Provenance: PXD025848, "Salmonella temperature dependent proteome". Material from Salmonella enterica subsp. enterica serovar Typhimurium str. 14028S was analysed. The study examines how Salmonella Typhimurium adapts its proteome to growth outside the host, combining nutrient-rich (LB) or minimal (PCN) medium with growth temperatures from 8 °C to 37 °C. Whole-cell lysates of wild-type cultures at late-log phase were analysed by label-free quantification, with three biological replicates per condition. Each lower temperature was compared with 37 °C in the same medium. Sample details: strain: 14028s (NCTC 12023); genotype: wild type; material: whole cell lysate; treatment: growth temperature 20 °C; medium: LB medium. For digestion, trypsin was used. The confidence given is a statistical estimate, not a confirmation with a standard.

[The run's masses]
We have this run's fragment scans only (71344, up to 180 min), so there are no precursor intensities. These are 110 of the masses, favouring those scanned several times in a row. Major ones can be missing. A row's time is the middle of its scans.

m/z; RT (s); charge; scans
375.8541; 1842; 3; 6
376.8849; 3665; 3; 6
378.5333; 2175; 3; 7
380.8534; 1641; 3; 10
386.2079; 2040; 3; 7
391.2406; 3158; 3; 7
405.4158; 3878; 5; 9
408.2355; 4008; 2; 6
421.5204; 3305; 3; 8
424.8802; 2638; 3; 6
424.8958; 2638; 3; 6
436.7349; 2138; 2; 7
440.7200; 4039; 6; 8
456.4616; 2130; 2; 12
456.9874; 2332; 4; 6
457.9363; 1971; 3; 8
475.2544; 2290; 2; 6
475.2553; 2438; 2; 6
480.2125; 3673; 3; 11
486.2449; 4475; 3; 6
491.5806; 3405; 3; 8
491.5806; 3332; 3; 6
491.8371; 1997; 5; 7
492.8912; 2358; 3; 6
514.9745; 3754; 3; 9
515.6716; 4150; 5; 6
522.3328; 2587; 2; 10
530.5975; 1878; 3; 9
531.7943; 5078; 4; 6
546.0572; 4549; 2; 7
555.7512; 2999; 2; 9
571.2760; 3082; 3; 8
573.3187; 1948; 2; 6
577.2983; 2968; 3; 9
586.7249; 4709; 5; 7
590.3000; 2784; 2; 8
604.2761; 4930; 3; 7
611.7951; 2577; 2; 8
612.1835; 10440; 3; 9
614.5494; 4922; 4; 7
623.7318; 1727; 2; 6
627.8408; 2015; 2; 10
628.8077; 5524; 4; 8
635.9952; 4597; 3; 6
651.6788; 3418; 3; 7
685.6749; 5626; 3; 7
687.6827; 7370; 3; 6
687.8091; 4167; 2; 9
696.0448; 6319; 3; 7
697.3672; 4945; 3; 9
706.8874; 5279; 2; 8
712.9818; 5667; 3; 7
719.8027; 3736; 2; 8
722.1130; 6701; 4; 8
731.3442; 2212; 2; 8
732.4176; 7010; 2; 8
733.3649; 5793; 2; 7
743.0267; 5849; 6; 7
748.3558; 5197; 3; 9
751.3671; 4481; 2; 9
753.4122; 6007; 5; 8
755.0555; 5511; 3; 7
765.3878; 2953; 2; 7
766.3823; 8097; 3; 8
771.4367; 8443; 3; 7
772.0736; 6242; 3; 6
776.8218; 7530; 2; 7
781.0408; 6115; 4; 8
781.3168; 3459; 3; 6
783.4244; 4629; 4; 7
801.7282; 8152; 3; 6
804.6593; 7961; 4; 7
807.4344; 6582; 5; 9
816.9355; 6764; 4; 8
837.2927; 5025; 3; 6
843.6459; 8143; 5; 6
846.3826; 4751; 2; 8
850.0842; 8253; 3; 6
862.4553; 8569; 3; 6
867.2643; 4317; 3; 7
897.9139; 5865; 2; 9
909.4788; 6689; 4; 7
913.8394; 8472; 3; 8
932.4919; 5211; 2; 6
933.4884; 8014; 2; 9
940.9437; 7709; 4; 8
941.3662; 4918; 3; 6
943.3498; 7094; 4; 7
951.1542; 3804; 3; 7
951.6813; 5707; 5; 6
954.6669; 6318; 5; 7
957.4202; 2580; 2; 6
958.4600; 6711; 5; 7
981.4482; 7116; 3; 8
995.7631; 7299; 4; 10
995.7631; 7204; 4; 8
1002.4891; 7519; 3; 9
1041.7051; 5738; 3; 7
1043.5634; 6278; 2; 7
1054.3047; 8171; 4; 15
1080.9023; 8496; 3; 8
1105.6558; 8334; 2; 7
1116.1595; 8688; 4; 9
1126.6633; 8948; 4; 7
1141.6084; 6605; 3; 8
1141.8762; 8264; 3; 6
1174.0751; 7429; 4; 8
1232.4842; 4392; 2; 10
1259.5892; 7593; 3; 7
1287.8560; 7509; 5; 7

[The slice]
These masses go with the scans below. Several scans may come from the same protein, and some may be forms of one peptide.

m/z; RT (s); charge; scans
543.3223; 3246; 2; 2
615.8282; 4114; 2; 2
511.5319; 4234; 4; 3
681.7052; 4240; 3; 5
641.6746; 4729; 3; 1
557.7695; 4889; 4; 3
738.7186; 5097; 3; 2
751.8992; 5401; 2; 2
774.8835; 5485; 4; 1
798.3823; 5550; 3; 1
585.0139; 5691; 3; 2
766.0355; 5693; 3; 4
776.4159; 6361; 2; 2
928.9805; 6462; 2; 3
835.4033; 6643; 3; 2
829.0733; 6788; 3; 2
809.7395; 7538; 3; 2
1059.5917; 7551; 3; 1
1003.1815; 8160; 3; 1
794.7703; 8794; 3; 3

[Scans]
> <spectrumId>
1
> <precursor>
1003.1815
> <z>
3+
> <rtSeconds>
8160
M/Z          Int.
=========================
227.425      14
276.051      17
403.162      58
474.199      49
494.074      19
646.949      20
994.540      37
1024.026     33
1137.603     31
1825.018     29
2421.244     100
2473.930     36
Peak annotations: y18^2+ 1024.026, y21 2421.244, b3 403.162, b4 474.199
Top hit: (-17.03)-QYQALFNLEGVDLEFRDEALDAIARK (60%)
Source protein: ATP-dependent Clp protease ATP-binding subunit ClpX (clpX, Q8ZRC0), if the peptide is right

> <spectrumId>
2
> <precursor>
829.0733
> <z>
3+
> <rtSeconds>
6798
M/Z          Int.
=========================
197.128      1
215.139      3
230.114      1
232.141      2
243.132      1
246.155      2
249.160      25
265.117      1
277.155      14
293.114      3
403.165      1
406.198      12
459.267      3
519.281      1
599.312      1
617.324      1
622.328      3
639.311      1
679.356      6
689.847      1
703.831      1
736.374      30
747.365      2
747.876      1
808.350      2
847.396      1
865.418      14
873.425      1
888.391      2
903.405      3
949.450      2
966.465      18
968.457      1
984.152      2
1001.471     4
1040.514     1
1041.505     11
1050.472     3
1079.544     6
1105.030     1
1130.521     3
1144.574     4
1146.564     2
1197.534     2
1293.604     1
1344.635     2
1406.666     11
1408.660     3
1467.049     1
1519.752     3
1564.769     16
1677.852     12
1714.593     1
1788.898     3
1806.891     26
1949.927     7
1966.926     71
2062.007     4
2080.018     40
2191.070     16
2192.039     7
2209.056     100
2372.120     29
Peak annotations: y2 232.141, y4 459.267, y5 622.328, y6 679.356, y7 736.374, y8 865.418, y9 966.465, y10 1079.544, y13^2+ 747.365, y14 1564.769, y15 1677.852, y17 1966.926, y18 2080.018, y18^2+ 1040.514, y19 2209.056, y19^2+ 1105.030, y20 2372.120, b2 277.155, b3 406.198, b4 519.281, b6 808.350, b10^2+ 639.311, b11 1406.666, b11^2+ 703.831, b12 1519.752, y8-H2O 847.396, y9-NH3 949.450, y16-H2O 1788.898, y17-NH3 1949.927, y18-H2O 2062.007, y19-H2O 2191.070, y19-NH3 2192.039, a2 249.160, internal LT-H2O 197.128, internal LT 215.139, internal EL 243.132, internal YE-CO 265.117, internal YE 293.114, internal ELC(+57.02) 403.165
Top hit: LYELC(+57.02)EIAREELTEGGYNIGR (99%)
Source protein: Phosphopentomutase (deoB, P63923)

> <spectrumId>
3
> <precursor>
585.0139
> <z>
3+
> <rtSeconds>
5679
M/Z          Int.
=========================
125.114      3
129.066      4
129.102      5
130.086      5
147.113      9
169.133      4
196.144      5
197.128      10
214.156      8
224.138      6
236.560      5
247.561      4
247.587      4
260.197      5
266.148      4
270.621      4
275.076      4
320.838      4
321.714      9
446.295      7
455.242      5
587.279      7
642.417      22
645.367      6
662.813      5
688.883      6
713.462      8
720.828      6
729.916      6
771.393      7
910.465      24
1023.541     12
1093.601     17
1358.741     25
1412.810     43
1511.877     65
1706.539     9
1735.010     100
Peak annotations: y1 147.113, y2 260.197, y4 446.295, y6 642.417, y6^2+ 321.714, y7 713.462, y13 1412.810, y14 1511.877, y1-H2O 129.102, y1-NH3 130.086, b2-H2O 224.138, b8-NH3 910.465, b8-H2O^2+ 455.242, b9-NH3 1023.541, b10-H2O 1093.601, b12-H2O^2+ 645.367, b13-H2O^2+ 688.883, a2 214.156, internal PV-CO 169.133, internal PV 197.128
Top hit: QLVSDRIDIAPVSVIK (90%)
Source protein: Ribokinase (rbsK_6, A0A379VZB0)

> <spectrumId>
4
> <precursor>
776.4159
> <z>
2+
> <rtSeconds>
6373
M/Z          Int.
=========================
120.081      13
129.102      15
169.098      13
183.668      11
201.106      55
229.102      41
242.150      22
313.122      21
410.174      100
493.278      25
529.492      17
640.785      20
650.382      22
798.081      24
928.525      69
Peak annotations: y2 313.122, y3 410.174, b4 493.278, b8 928.525, internal PM-CO 201.106, internal PM 229.102, internal LQ 242.150
Top hit: ILHEPPLQLTPMY (90%)
Source protein: Serine/threonine protein kinase RdoA (rdoA, Q8ZKU8) (or a close relative)

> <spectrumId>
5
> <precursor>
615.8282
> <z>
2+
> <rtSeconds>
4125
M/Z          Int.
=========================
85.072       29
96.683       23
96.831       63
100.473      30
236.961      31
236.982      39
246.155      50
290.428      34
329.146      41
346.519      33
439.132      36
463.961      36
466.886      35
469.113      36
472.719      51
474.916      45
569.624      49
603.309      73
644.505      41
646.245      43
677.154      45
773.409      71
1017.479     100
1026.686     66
Peak annotations: no assignments
Top hit: unidentified

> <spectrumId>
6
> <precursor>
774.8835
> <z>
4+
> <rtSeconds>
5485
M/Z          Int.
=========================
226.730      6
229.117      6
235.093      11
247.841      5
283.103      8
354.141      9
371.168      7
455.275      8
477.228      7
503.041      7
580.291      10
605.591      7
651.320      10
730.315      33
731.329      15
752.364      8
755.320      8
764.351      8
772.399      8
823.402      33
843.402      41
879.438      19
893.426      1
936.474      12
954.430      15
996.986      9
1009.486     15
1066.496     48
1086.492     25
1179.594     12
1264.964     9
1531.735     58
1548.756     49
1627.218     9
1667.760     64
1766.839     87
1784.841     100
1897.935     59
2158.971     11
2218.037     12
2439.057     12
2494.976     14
Peak annotations: y6 730.315, y7 843.402, y9 1086.492, b4 455.275, b7 772.399, b14^2+ 764.351, b17 1784.841, b18 1897.935, y8-NH3 954.430, y8-H2O^2+ 477.228, b16-H2O 1667.760, b17-H2O 1766.839, precursor^2+ 1548.756, internal LD 229.117
Top hit: RANLPGYLGNC(+57.02)HSSGTVILDQLGEEHMK (90%)
Source protein: Phosphopentomutase (deoB, P63923)

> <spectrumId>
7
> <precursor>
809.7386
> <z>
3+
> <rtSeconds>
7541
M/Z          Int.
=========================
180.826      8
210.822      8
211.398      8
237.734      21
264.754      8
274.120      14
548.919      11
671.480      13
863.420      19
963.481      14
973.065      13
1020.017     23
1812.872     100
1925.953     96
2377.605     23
Peak annotations: y14^2+ 863.420, y15 1812.872, y16 1925.953, y16^2+ 963.481, y17^2+ 1020.017
Top hit: ATDTLLSAVTEC(+57.02)WRTDFATLR (60%)
Source protein: Serine/threonine protein kinase RdoA (rdoA, Q8ZKU8) (or a close relative), if the peptide is right

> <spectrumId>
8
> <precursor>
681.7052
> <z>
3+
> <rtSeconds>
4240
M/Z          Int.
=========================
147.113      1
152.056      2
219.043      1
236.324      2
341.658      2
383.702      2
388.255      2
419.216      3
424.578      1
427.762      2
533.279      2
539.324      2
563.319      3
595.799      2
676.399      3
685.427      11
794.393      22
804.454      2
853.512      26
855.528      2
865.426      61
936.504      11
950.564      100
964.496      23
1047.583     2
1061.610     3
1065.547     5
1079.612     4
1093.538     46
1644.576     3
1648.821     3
Peak annotations: y1 147.113, y3 388.255, y6 685.427, y8 853.512, y9 950.564, y10 1079.612, b7 794.393, b8 865.426, b9 964.496, b10 1093.538, b11^2+ 595.799, y10-H2O 1061.610, a9 936.504, a10 1065.547, internal PPAPTV 563.319
Top hit: TGNRHDLAVEPPAPTVLQK (90%)
Source protein: Phosphopentomutase (deoB, P63923)

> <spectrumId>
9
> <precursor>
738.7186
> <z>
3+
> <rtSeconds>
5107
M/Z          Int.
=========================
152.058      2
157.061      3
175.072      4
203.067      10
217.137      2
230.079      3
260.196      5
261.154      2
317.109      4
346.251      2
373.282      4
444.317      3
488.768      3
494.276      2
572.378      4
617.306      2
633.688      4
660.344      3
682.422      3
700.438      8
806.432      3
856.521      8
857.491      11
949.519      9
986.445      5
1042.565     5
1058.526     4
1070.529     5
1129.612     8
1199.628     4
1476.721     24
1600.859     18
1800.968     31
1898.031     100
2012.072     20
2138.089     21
Peak annotations: y2 260.196, y3 373.282, y4 444.317, y5 572.378, y6 700.438, y8 856.521, y11 1129.612, y15 1600.859, y16^2+ 857.491, y17 1800.968, y18 1898.031, y18^2+ 949.519, y19 2012.072, b2 203.067, b3 317.109, b9 986.445, a2 175.072, internal DN 230.079
Top hit: SDNPSITRDVSGEGVQQALLK (99%)
Source protein: ATP-dependent Clp protease ATP-binding subunit ClpX (clpX, Q8ZRC0)

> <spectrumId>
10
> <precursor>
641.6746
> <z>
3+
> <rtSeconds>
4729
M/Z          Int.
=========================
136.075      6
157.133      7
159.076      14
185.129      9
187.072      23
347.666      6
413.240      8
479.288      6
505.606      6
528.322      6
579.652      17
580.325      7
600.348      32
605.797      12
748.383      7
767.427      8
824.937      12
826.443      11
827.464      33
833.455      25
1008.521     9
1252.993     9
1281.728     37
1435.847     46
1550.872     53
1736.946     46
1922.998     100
Peak annotations: y5 600.348, y7 827.464, y13 1435.847, y14 1550.872, y15^2+ 833.455, y16 1736.946, y16^3+ 579.652, b2 187.072, b12^2+ 605.797, y14-NH3^2+ 767.427, y15-NH3^2+ 824.937, a2 159.076, precursor 1922.998
Top hit: GEADN(+0.98)GRKGPLNLPNLTR (80%)
Source protein: Phosphopentomutase (deoB, P63923), if the peptide is right

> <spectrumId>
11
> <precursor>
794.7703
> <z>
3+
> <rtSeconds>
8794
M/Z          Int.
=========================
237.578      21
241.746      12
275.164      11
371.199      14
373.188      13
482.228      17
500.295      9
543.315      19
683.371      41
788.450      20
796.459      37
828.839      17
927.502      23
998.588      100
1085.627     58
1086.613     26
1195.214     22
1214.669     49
Peak annotations: y8 788.450, y10 998.588, y11 1085.627, y11^2+ 543.315, y12 1214.669, b7 683.371, b8 796.459, b9 927.502, b5-NH3 482.228
Top hit: IAQADALLMQLESPLESVLAAAK (90%)
Source protein: Ribokinase (rbsK_6, A0A379VZB0)

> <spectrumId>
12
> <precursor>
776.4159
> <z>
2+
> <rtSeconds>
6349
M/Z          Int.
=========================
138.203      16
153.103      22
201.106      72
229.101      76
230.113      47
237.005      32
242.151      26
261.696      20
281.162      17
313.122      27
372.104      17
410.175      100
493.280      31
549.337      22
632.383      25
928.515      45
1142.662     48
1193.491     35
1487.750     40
Same precursor as scan 4 and at about the same time. Shared peaks include scan 4's b4, b8, y2 and y3.
Peak annotations: y2 313.122, y3 410.175, b4 493.280, b8 928.515, b10 1142.662, internal PPLQL 549.337
Top hit: ILHEPPLQLTPMY (90%)
Source protein: Serine/threonine protein kinase RdoA (rdoA, Q8ZKU8) (or a close relative)

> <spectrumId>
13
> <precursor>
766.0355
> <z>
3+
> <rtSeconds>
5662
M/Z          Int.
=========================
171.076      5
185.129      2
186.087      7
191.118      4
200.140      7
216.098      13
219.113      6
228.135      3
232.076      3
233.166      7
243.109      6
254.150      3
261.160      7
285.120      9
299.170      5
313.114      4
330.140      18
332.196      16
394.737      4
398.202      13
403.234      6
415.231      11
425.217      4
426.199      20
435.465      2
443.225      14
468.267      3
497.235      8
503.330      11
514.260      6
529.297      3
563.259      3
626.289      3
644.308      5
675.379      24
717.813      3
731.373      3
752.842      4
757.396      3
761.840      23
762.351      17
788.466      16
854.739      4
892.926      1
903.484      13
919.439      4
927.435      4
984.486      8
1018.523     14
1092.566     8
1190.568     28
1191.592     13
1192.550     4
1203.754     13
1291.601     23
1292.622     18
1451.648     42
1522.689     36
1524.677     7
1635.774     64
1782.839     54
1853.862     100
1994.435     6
Peak annotations: y4 503.330, y6 675.379, y7 788.466, y7^2+ 394.737, y8 903.484, y9 1018.523, y11 1190.568, y12 1291.601, y13 1451.648, y14 1522.689, y14^2+ 761.840, y15 1635.774, y16 1782.839, y17 1853.862, y17^2+ 927.435, b3 216.098, b4 330.140, b5 443.225, b6 514.260, y3-NH3^2+ 200.140, y13-NH3^2+ 717.813, y14-H2O^2+ 752.842, b4-NH3 313.114, b5-H2O 425.217, b5-NH3 426.199, b6-NH3 497.235, b7-NH3 644.308, b8-NH3 757.396, a5 415.231, internal IA 185.129, internal AN 186.087, internal AF-CO 191.118, internal AF 219.113, internal NI 228.135, internal AC(+57.02) 232.076, internal FI-CO 233.166, internal GAN 243.109, internal FI 261.160, internal ANI 299.170, internal IAF 332.196, internal AFIA 403.234
Top hit: SGANIAFIAC(+57.02)TGDDDIGDSIRK (99%)
Source protein: Ribokinase (rbsK_6, A0A379VZB0)

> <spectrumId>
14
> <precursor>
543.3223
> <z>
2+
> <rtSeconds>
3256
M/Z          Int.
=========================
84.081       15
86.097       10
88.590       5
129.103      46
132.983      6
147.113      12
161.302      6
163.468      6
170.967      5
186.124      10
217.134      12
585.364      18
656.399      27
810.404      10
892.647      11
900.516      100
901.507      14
Peak annotations: y1 147.113, y5 585.364, y6 656.399, y8 900.516, b2 186.124, y1-H2O 129.103, immonium K-NH3 84.081, immonium L/I 86.097
Top hit: GKPFAPLVEK (90%)
Source protein: Large ribosomal subunit protein uL2 (rplB, P60428)

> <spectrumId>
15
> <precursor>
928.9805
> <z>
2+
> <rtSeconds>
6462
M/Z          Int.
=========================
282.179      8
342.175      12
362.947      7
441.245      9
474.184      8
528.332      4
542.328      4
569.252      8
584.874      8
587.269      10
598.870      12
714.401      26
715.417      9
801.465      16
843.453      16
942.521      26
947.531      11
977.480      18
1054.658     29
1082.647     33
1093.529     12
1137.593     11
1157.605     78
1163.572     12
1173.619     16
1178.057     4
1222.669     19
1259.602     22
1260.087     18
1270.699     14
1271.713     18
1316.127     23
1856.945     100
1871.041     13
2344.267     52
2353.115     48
Peak annotations: y6 714.401, y7 843.453, y8 942.521, y10 1157.605, y11 1270.699, b5 474.184, b6 587.269, b6-H2O 569.252, precursor 1856.945, y11 isotope 1271.713
Top hit: ASEGELLSQVEPEDLIK (90%)
Source protein: ATP-dependent Clp protease ATP-binding subunit ClpX (clpX, Q8ZRC0)

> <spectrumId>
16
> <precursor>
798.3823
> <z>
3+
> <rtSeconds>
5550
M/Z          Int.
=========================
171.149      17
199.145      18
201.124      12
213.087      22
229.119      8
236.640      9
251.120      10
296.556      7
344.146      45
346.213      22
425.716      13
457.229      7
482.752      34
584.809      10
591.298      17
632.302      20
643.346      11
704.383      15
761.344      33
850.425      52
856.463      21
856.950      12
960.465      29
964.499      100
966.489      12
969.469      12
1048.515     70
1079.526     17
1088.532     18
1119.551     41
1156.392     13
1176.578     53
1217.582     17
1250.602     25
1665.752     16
Peak annotations: y5 591.298, y6 704.383, y8 964.499, y8^2+ 482.752, y9 1079.526, y10 1176.578, b2 229.119, b3 344.146, b4 457.229, b8 960.465, b9 1088.532, y7-NH3 850.425, y7-NH3^2+ 425.716, a2 201.124, internal PD 213.087, internal PKDYQ 632.302, internal PKDYQE 761.344
Top hit: LDDLPKDYQEPDPYLDETVK (99%)
Source protein: Tail-specific protease (prc, P43669)
Probably mixed in: VVFMASTEGGVEIEK/2 at m/z 798.40, with b2 199.145, b3 346.213, y10 1048.515, y11 1119.551, y12 1250.602

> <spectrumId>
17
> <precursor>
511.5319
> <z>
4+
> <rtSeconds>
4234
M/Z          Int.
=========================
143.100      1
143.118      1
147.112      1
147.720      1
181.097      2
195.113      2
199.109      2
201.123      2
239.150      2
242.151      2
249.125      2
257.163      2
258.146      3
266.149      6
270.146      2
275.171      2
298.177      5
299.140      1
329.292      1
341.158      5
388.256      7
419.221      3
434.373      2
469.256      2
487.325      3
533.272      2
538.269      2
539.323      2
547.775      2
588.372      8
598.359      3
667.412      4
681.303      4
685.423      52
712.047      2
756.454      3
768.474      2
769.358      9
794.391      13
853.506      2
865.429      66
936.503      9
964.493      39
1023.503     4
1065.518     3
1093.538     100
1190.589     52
The same neutral mass as scan 8, in a different charge state and at about the same time. Recurring here: scan 8's b7, b8, b9, b10, y1, y3, y6 and y8.
Peak annotations: y1 147.112, y2 275.171, y3 388.256, y4 487.325, y5 588.372, y6 685.423, y7 756.454, y8 853.506, b6 681.303, b6^2+ 341.158, b7 794.391, b8 865.429, b9 964.493, b10 1093.538, b11 1190.589, y2-H2O 257.163, y2-NH3 258.146, y6-H2O 667.412, b10-H2O^2+ 538.269, a9 936.503, internal PT-H2O 181.097, internal PP 195.113, internal PT 199.109, internal TV 201.123, internal LQ 242.151, internal PPA 266.149, internal APT 270.146, internal PTV 298.177
Top hit: TGNRHDLAVEPPAPTVLQK (99%)
Source protein: Phosphopentomutase (deoB, P63923)

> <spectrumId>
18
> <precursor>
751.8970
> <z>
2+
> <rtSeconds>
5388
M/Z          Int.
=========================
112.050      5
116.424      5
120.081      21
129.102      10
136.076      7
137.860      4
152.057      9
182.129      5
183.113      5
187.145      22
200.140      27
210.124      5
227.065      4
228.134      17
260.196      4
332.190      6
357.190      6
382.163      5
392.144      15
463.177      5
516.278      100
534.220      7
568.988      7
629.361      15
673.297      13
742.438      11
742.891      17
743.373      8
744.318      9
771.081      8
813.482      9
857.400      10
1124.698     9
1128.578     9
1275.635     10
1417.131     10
Peak annotations: y3 332.190, y5 516.278, y6 629.361, y7 742.438, y8 813.482, y11 1128.578, y12 1275.635, b2 228.134, y1-H2O 129.102, b2-H2O 210.124, b3-H2O 357.190, b7-NH3 744.318, b8-NH3 857.400, a2 200.140, precursor-H2O^2+ 742.891, precursor-NH3^2+ 743.373, internal FED 392.144, internal FEDA 463.177, immonium F 120.081
Top hit: QVFEDAALIPSGQK (99%)
Source protein: Serine/threonine protein kinase RdoA (rdoA, Q8ZKU8) (or a close relative)

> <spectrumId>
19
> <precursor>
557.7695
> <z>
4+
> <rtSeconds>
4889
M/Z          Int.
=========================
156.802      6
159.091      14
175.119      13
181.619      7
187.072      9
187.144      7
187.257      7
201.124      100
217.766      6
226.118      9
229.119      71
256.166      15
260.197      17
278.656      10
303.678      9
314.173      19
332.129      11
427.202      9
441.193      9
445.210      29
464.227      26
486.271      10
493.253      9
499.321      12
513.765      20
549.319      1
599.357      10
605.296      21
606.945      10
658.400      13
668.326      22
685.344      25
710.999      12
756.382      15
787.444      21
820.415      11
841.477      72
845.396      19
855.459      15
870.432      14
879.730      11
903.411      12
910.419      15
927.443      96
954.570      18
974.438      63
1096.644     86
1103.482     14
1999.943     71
Peak annotations: y1 175.119, y4^2+ 278.656, y5 685.344, y6 756.382, y7 870.432, y8 927.443, y8^2+ 464.227, y9^2+ 513.765, y16^3+ 605.296, y18 1999.943, b2 229.119, b8 903.411, y5-NH3 668.326, y7-NH3^2+ 427.202, y8-NH3 910.419, a2 201.124, internal AD 187.072
Top hit: VEADC(+57.02)RATLGEVGNAEHMLR (99%)
Source protein: Large ribosomal subunit protein uL2 (rplB, P60428)

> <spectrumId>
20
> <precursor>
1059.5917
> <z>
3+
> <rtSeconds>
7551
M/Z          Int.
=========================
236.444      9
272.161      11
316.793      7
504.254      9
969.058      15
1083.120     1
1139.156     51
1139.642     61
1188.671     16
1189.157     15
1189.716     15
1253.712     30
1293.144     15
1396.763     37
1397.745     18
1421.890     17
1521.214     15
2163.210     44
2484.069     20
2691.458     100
Peak annotations: y21^2+ 1139.156, y22^2+ 1188.671, y25 2691.458, y26^2+ 1396.763, b3 272.161
Top hit: TLGLTGEEVIDIADLQNLRPGATIPVTLTR (60%)
Source protein: Aconitate hydratase A (acnA, Q8ZP52), if the peptide is right

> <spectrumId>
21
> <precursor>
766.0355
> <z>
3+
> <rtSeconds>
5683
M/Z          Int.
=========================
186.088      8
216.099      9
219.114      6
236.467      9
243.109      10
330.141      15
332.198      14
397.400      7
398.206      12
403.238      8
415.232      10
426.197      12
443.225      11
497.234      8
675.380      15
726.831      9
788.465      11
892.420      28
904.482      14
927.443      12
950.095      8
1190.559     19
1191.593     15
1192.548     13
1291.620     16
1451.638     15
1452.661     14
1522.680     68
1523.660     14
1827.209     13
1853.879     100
The same precursor as scan 13 and at about the same time. Shared peaks include that scan's y6, y7, y11, y12, y13, y14, y17 and y17^2+.
Peak annotations: y6 675.380, y7 788.465, y11 1190.559, y12 1291.620, y13 1451.638, y14 1522.680, y17 1853.879, y17^2+ 927.443, b3 216.099, b4 330.141, b5 443.225, b5-NH3 426.197, b6-NH3 497.234, a5 415.232, internal AN 186.088, internal AF 219.114, internal GAN 243.109, internal IAF 332.198, internal AFIA 403.238
Top hit: SGANIAFIAC(+57.02)TGDDDIGDSIRK (90%)
Source protein: Ribokinase (rbsK_6, A0A379VZB0)

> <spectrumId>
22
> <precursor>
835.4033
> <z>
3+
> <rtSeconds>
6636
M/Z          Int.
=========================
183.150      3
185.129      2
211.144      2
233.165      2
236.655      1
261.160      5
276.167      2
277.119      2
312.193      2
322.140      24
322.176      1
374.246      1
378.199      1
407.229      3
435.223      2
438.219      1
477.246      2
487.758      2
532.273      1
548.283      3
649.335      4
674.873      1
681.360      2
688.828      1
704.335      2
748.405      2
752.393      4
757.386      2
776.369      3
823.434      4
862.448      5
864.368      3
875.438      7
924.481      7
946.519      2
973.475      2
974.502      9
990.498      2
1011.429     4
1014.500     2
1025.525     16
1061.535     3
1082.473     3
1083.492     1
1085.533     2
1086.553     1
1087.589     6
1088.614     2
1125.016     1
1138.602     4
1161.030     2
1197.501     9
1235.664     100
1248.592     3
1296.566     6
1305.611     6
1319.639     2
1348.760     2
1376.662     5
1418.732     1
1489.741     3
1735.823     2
Peak annotations: y4 378.199, y7 757.386, y9 1014.500, y10 1085.533, y11 1248.592, y12 1319.639, y13 1376.662, y13^2+ 688.828, y14 1489.741, y19^2+ 973.475, y22^2+ 1125.016, b2 185.129
Top hit: IAAGMDGNADVIGAYAWAHELSSGK (90%)
Source protein: Phosphopentomutase (deoB, P63923)
Probably mixed in: TGYLPITTAAYELTR/2 at m/z 835.45, with y2 276.167, b3 322.140, b4 435.223, b5 532.273, y5 681.360, y6 752.393, y7 823.434, y8 924.481, y9 1025.525, y11 1235.664

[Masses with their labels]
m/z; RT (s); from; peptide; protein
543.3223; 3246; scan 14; GKPFAPLVEK; rplB
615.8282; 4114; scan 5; not assigned; -
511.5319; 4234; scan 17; TGNRHDLAVEPPAPTVLQK; deoB
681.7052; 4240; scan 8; TGNRHDLAVEPPAPTVLQK; deoB
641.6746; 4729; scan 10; GEADN(+0.98)GRKGPLNLPNLTR (uncertain); deoB, if the peptide is right
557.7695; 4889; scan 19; VEADC(+57.02)RATLGEVGNAEHMLR; rplB
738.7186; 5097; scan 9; SDNPSITRDVSGEGVQQALLK; clpX
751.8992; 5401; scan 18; QVFEDAALIPSGQK; rdoA (or a close relative)
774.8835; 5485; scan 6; RANLPGYLGNC(+57.02)HSSGTVILDQLGEEHMK; deoB
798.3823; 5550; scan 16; LDDLPKDYQEPDPYLDETVK; prc
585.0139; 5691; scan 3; QLVSDRIDIAPVSVIK; Ribokinase (A0A379VZB0)
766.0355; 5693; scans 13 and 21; SGANIAFIAC(+57.02)TGDDDIGDSIRK; Ribokinase (A0A379VZB0)
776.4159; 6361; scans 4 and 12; ILHEPPLQLTPMY; rdoA (or a close relative)
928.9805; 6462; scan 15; ASEGELLSQVEPEDLIK; clpX
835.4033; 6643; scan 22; IAAGMDGNADVIGAYAWAHELSSGK; deoB
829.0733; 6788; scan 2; LYELC(+57.02)EIAREELTEGGYNIGR; deoB
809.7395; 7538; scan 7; ATDTLLSAVTEC(+57.02)WRTDFATLR (uncertain); rdoA (or a close relative), if the peptide is right
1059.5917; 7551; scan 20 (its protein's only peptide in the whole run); TLGLTGEEVIDIADLQNLRPGATIPVTLTR (uncertain); acnA, if the peptide is right (rests on one peptide)
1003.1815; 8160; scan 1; (-17.03)-QYQALFNLEGVDLEFRDEALDAIARK (uncertain); clpX, if the peptide is right
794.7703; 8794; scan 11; IAQADALLMQLESPLESVLAAAK; Ribokinase (A0A379VZB0)

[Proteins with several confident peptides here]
- Scans 2, 6, 8, 17 and 22: 4 peptides of Phosphopentomutase (deoB, P63923). These scans cover residues 72-96, 135-162, 190-210 and 227-245 of its 407 residues. Scan 10 may belong here too.
- Scans 3, 11, 13 and 21: 3 peptides of Ribokinase (rbsK_6, A0A379VZB0). These scans cover residues 54-91 and 132-154 of its 309 residues.
- Scans 4, 12 and 18: 2 peptides of Serine/threonine protein kinase RdoA (rdoA, Q8ZKU8). These scans cover residues 158-171 and 316-328 of its 328 residues. Each could also come from a close relative. Scan 7 may belong here too.
- Scans 9 and 15: 2 peptides of ATP-dependent Clp protease ATP-binding subunit ClpX (clpX, Q8ZRC0). These scans cover residues 193-213 and 281-297 of its 423 residues. Scan 1 may belong here too.
- Scans 14 and 19: 2 peptides of Large ribosomal subunit protein uL2 (rplB, P60428). These scans cover residues 27-36 and 184-203 of its 273 residues.